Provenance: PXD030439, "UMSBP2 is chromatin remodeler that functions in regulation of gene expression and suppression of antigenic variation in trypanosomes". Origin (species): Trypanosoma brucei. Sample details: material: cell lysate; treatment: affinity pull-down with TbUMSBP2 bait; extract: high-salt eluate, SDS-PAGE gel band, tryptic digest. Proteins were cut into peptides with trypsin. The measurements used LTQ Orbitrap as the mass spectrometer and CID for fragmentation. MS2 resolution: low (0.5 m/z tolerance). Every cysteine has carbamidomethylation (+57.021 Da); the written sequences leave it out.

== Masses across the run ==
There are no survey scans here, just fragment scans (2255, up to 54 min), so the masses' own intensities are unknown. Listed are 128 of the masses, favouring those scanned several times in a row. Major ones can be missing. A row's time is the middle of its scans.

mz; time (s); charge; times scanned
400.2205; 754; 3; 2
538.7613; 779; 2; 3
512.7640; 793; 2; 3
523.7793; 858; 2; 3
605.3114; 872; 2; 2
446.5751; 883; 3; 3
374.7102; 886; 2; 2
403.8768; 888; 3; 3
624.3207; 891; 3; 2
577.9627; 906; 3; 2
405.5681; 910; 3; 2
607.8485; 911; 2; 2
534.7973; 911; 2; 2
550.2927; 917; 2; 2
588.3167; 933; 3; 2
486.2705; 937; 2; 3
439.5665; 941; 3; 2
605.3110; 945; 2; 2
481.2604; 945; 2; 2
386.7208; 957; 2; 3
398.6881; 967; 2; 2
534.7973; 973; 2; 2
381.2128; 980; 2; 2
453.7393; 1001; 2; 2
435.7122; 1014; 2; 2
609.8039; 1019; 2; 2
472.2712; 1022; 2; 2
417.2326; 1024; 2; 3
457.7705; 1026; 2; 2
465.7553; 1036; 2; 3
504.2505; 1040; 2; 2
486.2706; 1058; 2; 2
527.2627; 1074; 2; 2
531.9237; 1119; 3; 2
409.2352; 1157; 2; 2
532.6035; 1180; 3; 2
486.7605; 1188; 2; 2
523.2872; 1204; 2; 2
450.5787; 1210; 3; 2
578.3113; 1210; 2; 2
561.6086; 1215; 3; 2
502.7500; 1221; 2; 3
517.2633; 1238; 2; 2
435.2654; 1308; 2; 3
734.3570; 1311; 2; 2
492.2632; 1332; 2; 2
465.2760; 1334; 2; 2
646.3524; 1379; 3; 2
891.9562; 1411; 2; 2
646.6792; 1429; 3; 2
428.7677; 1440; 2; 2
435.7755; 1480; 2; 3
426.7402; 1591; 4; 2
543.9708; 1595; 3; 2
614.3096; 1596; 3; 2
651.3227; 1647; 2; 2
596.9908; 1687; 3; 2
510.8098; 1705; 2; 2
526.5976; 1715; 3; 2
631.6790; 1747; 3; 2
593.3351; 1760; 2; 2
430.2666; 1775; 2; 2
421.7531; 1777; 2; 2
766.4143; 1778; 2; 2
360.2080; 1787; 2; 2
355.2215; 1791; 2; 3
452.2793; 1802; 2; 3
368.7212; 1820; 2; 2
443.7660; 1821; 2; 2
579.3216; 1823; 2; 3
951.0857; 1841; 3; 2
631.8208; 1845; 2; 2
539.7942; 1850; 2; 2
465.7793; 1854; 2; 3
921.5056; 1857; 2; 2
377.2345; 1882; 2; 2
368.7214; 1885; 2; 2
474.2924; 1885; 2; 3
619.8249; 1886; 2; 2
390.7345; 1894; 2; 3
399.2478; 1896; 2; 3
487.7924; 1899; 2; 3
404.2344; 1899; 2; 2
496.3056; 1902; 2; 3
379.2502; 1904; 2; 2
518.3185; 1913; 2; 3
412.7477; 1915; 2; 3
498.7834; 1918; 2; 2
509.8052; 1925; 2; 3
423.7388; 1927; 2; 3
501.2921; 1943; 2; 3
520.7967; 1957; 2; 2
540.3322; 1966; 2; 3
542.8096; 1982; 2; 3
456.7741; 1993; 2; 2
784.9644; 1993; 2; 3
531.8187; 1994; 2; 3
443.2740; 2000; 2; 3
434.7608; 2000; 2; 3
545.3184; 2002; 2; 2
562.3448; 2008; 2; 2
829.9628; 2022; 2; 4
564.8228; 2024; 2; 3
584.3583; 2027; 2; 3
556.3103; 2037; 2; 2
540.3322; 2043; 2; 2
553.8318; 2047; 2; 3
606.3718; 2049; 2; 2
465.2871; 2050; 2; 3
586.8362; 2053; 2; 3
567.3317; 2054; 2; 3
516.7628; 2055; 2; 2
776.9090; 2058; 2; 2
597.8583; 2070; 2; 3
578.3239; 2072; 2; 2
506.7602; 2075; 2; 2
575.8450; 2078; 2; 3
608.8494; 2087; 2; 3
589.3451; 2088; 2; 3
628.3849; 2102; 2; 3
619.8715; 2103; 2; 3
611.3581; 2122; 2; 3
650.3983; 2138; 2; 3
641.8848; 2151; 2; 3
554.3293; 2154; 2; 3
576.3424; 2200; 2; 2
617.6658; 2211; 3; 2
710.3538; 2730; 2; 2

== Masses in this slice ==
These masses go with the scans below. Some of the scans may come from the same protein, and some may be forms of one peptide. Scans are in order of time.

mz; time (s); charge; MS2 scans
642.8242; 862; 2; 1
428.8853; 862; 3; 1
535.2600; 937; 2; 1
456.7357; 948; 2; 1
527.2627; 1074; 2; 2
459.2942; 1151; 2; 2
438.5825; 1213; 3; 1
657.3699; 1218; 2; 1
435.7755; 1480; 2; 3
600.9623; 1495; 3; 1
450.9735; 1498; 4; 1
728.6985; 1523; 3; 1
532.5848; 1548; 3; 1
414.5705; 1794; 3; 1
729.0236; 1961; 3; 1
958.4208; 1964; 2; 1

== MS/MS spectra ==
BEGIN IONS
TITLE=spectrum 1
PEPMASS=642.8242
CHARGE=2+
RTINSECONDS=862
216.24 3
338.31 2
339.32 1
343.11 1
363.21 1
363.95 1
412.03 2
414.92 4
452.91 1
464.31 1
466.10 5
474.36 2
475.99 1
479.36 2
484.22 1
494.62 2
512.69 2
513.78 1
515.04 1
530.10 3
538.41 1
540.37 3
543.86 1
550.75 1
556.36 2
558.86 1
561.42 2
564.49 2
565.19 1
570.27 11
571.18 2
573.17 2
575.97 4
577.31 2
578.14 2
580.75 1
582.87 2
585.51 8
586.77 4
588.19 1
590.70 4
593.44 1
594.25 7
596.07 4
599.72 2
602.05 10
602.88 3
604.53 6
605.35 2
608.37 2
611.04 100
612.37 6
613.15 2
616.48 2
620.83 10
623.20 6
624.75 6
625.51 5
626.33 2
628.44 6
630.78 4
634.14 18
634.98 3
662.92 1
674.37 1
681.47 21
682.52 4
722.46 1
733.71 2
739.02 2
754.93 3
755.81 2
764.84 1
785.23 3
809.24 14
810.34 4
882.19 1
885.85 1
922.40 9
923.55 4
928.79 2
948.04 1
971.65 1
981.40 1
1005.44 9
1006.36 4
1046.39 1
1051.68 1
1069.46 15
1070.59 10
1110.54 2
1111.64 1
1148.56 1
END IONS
Possible peptides:
  SKM(+15.99)LQSQQYR	confident, 99%
Protein: 69 kDa paraflagellar rod protein (PFRA, P22225)
Peak assignments:
466.10: y3
594.25: y4
681.47: y5
809.24: y6
922.40: y7
1069.46: y8
216.24: b2
1110.54: b9
577.31: y4-NH3
682.52: y5 iso1
810.34: y6 iso1
923.55: y7 iso1
1070.59: y8 iso1
1111.64: b9 iso1

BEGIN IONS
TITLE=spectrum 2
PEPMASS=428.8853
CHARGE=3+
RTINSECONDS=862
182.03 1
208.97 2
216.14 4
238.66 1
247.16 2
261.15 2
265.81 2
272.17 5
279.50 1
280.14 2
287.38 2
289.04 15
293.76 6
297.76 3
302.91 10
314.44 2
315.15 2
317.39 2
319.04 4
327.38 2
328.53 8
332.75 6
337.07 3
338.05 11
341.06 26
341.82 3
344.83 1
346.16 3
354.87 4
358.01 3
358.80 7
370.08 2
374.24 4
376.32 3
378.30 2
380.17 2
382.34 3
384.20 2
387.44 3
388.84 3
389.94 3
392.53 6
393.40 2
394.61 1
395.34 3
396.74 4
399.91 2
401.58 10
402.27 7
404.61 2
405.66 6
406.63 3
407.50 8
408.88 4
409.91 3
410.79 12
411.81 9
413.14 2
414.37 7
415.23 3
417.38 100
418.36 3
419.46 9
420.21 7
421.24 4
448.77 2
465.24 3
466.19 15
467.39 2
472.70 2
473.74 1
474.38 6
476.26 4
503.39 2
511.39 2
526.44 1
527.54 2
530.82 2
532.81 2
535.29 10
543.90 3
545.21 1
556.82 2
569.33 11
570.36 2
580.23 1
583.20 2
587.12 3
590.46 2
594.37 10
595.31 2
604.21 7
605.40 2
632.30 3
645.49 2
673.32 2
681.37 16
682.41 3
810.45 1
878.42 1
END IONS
The same neutral mass as scan 1, in a different charge state and at about the same time. Shared peaks include scan 1's b2, y3, y4 and y5.
Possible peptides:
  SKM(+15.99)LQSQQYR	confident, 99%
Protein: 69 kDa paraflagellar rod protein (PFRA, P22225)
Peak assignments:
338.05: y2
466.19: y3
594.37: y4
681.37: y5
341.06: y5^2
535.29: y8^2
216.14: b2
476.26: b4
604.21: b5
302.91: b5^2
401.58: b7-H2O^2 or b7-NH3^2
467.39: y3 iso1
595.31: y4 iso1
605.40: b5 iso1
682.41: y5 iso1

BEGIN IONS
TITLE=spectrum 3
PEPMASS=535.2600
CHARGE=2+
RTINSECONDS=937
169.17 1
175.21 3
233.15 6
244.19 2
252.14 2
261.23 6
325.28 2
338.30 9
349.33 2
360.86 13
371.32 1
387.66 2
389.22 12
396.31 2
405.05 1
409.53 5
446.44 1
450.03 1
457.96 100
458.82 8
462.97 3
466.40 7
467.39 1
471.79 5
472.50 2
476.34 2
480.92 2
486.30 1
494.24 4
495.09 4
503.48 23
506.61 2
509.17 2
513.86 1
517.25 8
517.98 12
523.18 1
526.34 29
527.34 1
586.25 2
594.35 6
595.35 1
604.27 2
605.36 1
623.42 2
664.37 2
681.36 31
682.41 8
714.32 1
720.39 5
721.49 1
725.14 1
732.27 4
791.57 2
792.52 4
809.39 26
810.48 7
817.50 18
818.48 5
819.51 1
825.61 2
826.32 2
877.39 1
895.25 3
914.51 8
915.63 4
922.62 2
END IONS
Against scan 1, this peptide measures about 215.13 Da lighter. The peaks in common include scan 1's y3, y4, y5 and y6. Moved by the same mass: that scan's b9 to 895.25 (b7 here).
Possible peptides:
  M(+15.99)LQSQQYR	confident, 99%
Protein: 69 kDa paraflagellar rod protein (PFRA, P22225)
Peak assignments:
175.21: y1
338.30: y2
466.40: y3
594.35: y4
681.36: y5
809.39: y6
261.23: b2
389.22: b3
476.34: b4
604.27: b5
732.27: b6
895.25: b7
792.52: y6-NH3
233.15: a2
526.34: precursor-H2O^2
467.39: y3 iso1
595.35: y4 iso1
605.36: b5 iso1
682.41: y5 iso1
810.48: y6 iso1

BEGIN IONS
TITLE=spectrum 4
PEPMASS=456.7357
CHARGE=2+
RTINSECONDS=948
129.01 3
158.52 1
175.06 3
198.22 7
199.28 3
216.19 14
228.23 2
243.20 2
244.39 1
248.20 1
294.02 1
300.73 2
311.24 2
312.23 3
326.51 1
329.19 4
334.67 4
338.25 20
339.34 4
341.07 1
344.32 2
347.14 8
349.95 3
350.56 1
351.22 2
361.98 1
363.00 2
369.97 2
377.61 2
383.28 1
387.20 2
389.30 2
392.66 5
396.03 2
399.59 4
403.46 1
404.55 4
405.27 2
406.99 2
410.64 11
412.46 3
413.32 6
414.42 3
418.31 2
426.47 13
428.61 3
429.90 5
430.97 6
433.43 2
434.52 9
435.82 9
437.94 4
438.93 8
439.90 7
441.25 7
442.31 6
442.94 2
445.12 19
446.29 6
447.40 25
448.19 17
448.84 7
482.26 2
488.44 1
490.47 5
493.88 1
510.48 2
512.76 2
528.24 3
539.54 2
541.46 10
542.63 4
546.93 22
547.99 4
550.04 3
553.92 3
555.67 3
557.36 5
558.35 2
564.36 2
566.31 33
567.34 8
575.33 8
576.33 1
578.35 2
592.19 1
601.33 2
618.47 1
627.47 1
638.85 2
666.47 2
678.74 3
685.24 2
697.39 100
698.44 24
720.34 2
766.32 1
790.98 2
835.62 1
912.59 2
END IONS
Possible peptides:
  SKMVEYR	confident, 98%
Protein: 69 kDa paraflagellar rod protein (PFRA, P22225) (or a close relative)
Peak assignments:
175.06: y1
338.25: y2
566.31: y4
697.39: y5
216.19: b2
347.14: b3
446.29: b4
575.33: b5
198.22: b2-H2O
329.19: b3-H2O
557.36: b5-H2O
720.34: b6-H2O
567.34: y4 iso1
576.33: b5 iso1
698.44: y5 iso1

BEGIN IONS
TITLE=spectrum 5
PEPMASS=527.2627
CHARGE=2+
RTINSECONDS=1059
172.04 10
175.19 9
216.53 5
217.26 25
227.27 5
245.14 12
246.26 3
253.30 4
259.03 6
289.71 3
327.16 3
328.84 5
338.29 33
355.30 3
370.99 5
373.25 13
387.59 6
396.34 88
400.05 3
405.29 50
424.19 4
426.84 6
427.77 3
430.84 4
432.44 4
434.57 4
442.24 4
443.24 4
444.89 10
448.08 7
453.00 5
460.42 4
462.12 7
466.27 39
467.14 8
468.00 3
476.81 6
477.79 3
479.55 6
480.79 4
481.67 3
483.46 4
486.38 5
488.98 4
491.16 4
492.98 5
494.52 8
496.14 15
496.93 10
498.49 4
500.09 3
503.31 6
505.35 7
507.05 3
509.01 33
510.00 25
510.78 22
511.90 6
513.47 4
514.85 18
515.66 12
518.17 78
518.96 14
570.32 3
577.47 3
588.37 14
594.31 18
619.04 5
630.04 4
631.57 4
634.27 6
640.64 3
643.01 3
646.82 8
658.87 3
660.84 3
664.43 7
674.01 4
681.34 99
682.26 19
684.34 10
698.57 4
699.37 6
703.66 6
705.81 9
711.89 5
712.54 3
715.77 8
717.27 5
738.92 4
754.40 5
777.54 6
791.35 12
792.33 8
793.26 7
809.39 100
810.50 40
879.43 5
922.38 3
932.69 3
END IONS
Relative to scan 3, this peptide measures about 15.99 Da lighter. Shared peaks include scan 3's y1, y2, y3, y4, y5 and y6. Shifted by that mass: that scan's b2 to 245.14, b3 to 373.25, b5 to 588.37, b7 to 879.43.
Possible peptides:
  MLQSQQYR	confident, 99%
Protein: 69 kDa paraflagellar rod protein (PFRA, P22225)
Peak assignments:
175.19: y1
338.29: y2
466.27: y3
594.31: y4
681.34: y5
809.39: y6
405.29: y6^2
245.14: b2
373.25: b3
588.37: b5
879.43: b7
791.35: y6-H2O
396.34: y6-H2O^2
355.30: b3-H2O
442.24: b4-H2O
570.32: b5-H2O
699.37: b6-NH3
217.26: a2
518.17: precursor-H2O^2
467.14: y3 iso1
682.26: y5 iso1
810.50: y6 iso1

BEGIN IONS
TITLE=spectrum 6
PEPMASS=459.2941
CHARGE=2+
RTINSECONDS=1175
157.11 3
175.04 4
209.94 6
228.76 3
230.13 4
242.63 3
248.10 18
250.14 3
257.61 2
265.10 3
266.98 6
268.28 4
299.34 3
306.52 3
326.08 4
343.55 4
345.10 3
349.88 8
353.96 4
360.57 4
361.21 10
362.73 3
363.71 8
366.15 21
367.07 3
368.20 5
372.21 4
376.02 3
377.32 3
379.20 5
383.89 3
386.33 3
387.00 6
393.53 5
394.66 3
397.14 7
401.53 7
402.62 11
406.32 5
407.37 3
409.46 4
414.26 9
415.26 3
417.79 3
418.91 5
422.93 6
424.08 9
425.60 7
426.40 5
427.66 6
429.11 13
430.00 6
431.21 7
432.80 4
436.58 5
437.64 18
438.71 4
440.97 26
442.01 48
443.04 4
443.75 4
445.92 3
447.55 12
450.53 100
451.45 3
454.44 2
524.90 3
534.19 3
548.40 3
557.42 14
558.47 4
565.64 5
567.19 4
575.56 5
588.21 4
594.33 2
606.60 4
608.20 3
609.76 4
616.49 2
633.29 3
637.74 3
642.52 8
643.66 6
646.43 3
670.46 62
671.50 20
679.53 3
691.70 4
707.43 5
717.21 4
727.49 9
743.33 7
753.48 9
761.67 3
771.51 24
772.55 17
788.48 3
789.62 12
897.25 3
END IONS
Possible peptides:
  RLSTVLTK	unlikely, 35%
Protein: Heat shock protein, mitochondrial, putative (Tb11.02.0250, Q386P5), if the peptide is right
Peak assignments:
248.10: y2
361.21: y3
557.42: b5
670.46: b6
771.51: b7
753.48: b7-H2O
450.53: precursor-H2O^2
558.47: b5 iso1
671.50: b6 iso1

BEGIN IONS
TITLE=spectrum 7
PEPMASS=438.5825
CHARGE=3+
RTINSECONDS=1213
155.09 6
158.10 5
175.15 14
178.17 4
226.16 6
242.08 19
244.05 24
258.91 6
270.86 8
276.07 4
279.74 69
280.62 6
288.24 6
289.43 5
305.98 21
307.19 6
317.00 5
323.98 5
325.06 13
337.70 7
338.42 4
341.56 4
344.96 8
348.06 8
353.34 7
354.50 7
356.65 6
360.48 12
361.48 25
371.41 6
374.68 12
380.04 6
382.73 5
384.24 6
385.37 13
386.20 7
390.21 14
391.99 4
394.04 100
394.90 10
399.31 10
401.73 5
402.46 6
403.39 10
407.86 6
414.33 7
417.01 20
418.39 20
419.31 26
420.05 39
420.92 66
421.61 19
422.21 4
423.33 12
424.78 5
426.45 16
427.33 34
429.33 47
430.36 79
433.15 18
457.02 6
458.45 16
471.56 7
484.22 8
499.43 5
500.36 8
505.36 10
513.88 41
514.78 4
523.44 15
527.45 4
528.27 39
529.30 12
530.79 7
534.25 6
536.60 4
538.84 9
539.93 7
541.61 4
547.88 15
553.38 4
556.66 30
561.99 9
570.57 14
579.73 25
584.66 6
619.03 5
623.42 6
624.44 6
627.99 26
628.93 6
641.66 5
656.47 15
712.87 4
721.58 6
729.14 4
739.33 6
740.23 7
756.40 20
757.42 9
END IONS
Possible peptides:
  RLEEIDRNIR	confident, 99%
Protein: 69 kDa paraflagellar rod protein (PFRA, P22225)
Peak assignments:
175.15: y1
288.24: y2
279.74: y4^2
394.04: y6^2
458.45: y7^2
399.31: b3
528.27: b4
756.40: b6
513.88: b8^2
570.57: b9^2 or y9-H2O^2
529.30: b4 iso1
757.42: b6 iso1

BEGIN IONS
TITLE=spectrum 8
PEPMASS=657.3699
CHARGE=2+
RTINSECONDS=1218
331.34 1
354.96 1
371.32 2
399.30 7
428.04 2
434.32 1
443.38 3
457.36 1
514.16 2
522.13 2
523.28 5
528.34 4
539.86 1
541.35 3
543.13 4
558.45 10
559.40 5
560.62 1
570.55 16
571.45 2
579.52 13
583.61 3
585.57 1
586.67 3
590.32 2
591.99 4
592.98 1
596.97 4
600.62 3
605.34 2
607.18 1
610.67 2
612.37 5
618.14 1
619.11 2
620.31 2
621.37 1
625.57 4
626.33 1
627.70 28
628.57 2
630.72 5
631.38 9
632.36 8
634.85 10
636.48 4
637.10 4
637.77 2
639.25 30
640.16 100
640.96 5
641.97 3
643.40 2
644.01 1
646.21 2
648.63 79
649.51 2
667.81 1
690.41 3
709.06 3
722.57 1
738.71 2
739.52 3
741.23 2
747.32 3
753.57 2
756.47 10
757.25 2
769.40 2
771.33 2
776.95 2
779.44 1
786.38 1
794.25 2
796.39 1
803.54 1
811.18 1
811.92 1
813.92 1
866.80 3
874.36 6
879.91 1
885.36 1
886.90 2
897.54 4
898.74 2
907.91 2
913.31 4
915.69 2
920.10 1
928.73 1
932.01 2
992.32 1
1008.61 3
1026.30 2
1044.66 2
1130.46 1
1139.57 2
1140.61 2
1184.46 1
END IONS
The same neutral mass as scan 7, in a different charge state and at about the same time. The peaks in common include scan 7's b3, b4 and b6.
Possible peptides:
  RLEEIDRNIR	confident, 99%
Protein: 69 kDa paraflagellar rod protein (PFRA, P22225)
Peak assignments:
558.45: y4
1044.66: y8
579.52: y9^2
399.30: b3
528.34: b4
756.47: b6
541.35: y4-NH3
897.54: y7-H2O
1008.61: b8-H2O
570.55: b9^2 or y9-H2O^2
648.63: precursor-H2O^2
559.40: y4 iso1

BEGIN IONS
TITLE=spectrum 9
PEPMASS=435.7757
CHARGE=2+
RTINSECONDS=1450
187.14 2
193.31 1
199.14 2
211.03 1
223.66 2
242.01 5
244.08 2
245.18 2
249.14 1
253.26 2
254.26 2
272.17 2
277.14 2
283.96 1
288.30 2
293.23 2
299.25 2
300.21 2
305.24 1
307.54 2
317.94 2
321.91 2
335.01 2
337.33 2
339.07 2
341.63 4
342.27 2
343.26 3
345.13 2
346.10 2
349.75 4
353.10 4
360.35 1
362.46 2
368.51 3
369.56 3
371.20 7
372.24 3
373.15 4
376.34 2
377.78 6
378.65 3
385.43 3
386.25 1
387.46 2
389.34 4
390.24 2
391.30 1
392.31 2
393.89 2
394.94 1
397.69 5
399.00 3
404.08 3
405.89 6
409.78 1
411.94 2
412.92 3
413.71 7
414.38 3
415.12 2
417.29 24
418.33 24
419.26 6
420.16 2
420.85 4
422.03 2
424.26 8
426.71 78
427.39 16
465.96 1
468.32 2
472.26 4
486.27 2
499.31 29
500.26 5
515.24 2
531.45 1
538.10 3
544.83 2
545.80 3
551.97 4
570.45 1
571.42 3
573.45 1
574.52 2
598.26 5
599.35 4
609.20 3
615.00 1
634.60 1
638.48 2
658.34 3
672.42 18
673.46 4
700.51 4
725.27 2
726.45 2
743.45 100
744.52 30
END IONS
Possible peptides: unassigned

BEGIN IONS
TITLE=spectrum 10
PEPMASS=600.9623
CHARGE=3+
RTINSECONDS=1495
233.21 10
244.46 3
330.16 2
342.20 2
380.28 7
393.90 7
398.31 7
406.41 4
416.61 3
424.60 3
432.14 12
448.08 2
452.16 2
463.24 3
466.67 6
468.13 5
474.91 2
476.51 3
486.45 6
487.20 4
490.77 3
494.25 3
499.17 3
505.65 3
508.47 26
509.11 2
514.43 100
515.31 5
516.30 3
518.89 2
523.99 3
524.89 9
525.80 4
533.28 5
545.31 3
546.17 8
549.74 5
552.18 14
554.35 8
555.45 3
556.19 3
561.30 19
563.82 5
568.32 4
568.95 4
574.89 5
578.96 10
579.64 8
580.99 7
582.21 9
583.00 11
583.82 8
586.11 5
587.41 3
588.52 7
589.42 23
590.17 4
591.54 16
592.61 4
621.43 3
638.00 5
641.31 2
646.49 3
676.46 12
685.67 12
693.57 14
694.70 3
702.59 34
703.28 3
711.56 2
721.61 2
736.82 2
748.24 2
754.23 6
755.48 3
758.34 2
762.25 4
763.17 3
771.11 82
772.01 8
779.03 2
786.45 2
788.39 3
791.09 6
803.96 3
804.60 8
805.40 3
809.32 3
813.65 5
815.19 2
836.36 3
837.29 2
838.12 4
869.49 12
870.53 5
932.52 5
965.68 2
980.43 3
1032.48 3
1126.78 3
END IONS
Possible peptides:
  FIHENLDKQDEAWR	confident, 99%
Protein: 69 kDa paraflagellar rod protein (PFRA, P22225)
Peak assignments:
432.14: y3
561.30: y4
676.46: y5
804.60: y6
932.52: y7
702.59: y11^2
771.11: y12^2
514.43: y12^3
552.18: y13^3
398.31: b3
641.31: b5
869.49: b7
685.67: b11^2
693.57: y11-H2O^2
508.47: y12-H2O^3
233.21: a2
805.40: y6 iso1
870.53: b7 iso1

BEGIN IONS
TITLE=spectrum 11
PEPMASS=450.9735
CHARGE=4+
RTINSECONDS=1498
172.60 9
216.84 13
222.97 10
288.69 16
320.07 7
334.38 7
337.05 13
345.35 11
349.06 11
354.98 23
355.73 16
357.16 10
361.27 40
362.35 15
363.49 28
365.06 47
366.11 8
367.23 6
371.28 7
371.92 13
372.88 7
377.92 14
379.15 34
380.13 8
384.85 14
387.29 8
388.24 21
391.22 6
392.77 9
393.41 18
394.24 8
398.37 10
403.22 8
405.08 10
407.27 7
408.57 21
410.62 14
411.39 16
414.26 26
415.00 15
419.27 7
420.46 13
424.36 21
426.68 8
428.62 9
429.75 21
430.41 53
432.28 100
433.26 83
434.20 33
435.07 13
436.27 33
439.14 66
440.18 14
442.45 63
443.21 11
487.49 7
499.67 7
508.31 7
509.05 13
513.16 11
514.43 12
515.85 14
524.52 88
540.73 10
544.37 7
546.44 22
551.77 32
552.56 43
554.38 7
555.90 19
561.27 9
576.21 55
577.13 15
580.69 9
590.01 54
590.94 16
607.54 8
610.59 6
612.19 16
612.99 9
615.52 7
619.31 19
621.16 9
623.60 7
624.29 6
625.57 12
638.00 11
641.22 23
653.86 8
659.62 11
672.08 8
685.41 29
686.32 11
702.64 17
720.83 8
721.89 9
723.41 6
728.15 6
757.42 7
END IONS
Same neutral mass as scan 10, at another charge and at about the same time. The peaks in common include scan 10's b3, b5, b11^2, y3, y4 and y11^2.
Possible peptides:
  FIHENLDKQDEAWR	confident, 99%
Protein: 69 kDa paraflagellar rod protein (PFRA, P22225)
Peak assignments:
361.27: y2
432.28: y3
561.27: y4
524.52: y8^2
638.00: y10^2
702.64: y11^2
398.37: b3
641.22: b5
377.92: b6^2
685.41: b11^2
720.83: b12^2
624.29: b5-NH3

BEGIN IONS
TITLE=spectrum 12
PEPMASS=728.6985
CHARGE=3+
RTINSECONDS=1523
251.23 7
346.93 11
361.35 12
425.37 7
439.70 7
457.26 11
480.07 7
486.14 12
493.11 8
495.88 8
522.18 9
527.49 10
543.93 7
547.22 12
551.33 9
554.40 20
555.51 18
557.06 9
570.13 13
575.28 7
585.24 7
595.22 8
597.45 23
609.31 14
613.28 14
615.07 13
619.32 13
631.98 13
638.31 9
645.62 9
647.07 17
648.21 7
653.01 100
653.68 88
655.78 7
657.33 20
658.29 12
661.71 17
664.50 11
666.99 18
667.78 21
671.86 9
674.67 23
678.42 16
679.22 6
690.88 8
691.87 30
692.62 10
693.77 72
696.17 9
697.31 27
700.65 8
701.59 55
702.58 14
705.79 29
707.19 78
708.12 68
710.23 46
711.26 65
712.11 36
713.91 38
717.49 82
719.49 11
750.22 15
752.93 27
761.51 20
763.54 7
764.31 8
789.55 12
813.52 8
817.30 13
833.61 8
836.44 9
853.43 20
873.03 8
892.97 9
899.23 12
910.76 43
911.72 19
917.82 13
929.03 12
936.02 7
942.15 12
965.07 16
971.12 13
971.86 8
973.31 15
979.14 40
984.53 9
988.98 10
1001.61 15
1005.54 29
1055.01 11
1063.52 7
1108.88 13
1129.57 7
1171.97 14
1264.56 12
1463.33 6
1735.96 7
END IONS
Possible peptides:
  NLHDAIQKADLEDAEAM(+15.99)KR	probable, 90%
Protein: 69 kDa paraflagellar rod protein (PFRA, P22225)
Peak assignments:
361.35: y6^2
836.44: y7
597.45: y10^2
1264.56: y11
697.31: y12^2
817.30: y14^2
853.43: y15^2
910.76: y16^2
979.14: y17^2
653.01: y17^3
690.88: y18^3
480.07: b4
551.33: b5
664.50: b6
1005.54: b18^2
764.31: a7

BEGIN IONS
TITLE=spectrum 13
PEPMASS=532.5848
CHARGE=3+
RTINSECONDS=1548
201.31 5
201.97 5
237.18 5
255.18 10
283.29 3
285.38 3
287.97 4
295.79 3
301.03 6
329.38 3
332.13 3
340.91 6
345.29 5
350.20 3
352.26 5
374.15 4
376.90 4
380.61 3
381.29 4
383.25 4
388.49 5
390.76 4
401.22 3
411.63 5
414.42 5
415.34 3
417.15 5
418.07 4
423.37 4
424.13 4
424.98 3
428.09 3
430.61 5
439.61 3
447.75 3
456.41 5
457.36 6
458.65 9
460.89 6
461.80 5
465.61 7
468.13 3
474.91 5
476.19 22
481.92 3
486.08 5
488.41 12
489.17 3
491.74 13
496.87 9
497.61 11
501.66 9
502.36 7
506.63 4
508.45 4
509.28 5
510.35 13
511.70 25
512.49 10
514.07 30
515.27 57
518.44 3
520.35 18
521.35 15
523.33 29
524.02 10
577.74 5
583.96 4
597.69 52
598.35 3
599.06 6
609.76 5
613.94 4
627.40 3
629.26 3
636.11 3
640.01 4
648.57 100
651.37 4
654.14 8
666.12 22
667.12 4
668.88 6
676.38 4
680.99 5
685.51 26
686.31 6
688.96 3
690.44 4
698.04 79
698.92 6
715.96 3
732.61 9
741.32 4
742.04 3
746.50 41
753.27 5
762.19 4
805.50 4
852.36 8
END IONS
Possible peptides:
  NSVTNEEHIDFYK	confident, 99%
Protein: Heat shock protein, mitochondrial, putative (Tb11.02.0250, Q386P5)
Peak assignments:
685.51: y5
476.19: y7^2
597.69: y9^2
648.57: y10^2
698.04: y11^2
686.31: y5 iso1

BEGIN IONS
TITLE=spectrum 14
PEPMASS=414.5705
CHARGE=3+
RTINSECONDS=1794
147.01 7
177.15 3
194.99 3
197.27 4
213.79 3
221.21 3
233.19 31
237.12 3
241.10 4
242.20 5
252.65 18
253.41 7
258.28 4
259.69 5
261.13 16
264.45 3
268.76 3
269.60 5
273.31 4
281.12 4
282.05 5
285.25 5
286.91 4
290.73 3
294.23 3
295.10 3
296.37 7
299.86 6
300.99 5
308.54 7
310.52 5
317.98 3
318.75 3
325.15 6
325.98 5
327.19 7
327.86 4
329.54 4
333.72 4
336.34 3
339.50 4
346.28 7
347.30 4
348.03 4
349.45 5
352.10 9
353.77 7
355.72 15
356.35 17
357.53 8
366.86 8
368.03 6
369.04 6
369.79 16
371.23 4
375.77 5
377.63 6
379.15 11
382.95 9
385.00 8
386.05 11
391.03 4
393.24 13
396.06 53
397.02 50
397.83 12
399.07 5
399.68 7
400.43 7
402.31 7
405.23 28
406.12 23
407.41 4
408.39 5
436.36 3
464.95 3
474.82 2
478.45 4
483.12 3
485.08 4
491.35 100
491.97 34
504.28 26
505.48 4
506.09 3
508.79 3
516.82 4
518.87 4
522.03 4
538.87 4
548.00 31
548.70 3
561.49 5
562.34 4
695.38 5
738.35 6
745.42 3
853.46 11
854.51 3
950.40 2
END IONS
Possible peptides:
  FIKEYGPFLK	confident, 99%
Protein: Heat shock protein, mitochondrial, putative (Tb11.02.0250, Q386P5)
Peak assignments:
147.01: y1
504.28: y4
252.65: y4^2
853.46: y7
491.35: y8^2
548.00: y9^2
261.13: b2
738.35: b6
369.79: b6^2
491.97: b8^2
233.19: a2
854.51: y7 iso1

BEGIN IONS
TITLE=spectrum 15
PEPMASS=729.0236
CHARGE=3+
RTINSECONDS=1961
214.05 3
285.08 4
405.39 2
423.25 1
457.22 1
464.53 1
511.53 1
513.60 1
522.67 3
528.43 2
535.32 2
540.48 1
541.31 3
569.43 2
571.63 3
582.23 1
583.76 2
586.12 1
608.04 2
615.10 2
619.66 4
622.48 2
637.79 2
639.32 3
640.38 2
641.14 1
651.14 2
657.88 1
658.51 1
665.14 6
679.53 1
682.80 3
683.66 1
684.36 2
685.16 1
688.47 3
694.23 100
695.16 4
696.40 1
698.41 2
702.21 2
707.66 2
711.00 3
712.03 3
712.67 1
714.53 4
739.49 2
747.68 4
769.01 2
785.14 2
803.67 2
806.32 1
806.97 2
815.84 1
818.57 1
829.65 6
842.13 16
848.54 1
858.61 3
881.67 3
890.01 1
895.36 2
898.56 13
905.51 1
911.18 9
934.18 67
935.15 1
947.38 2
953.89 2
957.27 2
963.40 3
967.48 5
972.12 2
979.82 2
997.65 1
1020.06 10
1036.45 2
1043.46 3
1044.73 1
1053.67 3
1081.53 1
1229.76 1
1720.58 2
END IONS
Possible peptides: none found

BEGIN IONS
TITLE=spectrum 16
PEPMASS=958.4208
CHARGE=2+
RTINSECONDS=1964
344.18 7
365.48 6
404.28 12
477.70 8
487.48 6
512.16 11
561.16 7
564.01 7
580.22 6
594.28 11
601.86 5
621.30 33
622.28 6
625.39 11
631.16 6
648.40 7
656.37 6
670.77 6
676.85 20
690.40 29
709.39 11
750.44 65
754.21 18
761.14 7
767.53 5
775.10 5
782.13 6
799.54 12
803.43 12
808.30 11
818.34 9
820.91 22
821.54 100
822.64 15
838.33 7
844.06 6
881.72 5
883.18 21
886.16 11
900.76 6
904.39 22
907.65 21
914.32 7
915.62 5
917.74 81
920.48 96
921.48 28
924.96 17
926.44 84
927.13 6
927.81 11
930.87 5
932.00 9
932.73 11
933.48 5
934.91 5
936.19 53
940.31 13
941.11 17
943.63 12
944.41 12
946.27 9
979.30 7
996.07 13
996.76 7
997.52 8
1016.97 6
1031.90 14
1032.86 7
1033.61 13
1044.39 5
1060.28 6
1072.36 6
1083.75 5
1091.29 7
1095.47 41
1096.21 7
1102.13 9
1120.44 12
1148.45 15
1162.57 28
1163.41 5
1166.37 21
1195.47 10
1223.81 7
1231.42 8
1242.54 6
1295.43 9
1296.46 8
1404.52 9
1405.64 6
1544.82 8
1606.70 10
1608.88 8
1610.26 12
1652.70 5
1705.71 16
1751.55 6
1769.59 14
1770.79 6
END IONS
Possible peptides:
  CM(+15.99)GM(+15.99)LEEIVAEGCSAVK	confident, 99%
Protein: 69 kDa paraflagellar rod protein (PFRA, P22225)
Peak assignments:
404.28: y4
621.30: y6
750.44: y7
821.54: y8
920.48: y9
1033.61: y10
1162.57: y11
1404.52: y13
1608.88: y15
512.16: b4
625.39: b5
754.21: b6
883.18: b7
1095.47: b9
1166.37: b10
1295.43: b11
1769.59: b16
803.43: y8-H2O
1148.45: b10-H2O
1652.70: b15-H2O
622.28: y6 iso1
822.64: y8 iso1
921.48: y9 iso1
1163.41: y11 iso1
1296.46: b11 iso1
1405.64: y13 iso1
1770.79: b16 iso1

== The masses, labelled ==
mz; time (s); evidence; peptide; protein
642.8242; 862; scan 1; SKM(+15.99)LQSQQYR; PFRA
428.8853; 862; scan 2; SKM(+15.99)LQSQQYR; PFRA
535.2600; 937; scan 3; M(+15.99)LQSQQYR; PFRA
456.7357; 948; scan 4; SKMVEYR; PFRA (or a close relative)
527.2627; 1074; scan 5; MLQSQQYR; PFRA
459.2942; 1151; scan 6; RLSTVLTK (only a guess); Heat shock protein, mitochondrial, putative (Q386P5), if the peptide is right
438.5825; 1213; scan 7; RLEEIDRNIR; PFRA
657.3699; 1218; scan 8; RLEEIDRNIR; PFRA
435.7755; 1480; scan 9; not assigned; -
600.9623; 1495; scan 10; FIHENLDKQDEAWR; PFRA
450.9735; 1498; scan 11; FIHENLDKQDEAWR; PFRA
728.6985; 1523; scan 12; NLHDAIQKADLEDAEAM(+15.99)KR; PFRA
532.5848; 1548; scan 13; NSVTNEEHIDFYK; Heat shock protein, mitochondrial, putative (Q386P5)
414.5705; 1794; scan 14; FIKEYGPFLK; Heat shock protein, mitochondrial, putative (Q386P5)
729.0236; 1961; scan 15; not assigned; -
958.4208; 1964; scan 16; CM(+15.99)GM(+15.99)LEEIVAEGCSAVK; PFRA

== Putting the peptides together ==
- Scans 1, 2, 3, 4, 5, 7, 8, 10, 11, 12 and 16: 7 peptides of 69 kDa paraflagellar rod protein (PFRA, P22225). These scans cover residues 300-318, 329-342, 406-422, 464-473, 555-561 and 582-591 of its 600 residues. 1 of the peptides could also come from a close relative.
- Scans 13 and 14: 2 peptides of Heat shock protein, mitochondrial, putative (Tb11.02.0250, Q386P5). These scans cover residues 343-355 and 478-487 of its 753 residues. Scan 6 may belong here too.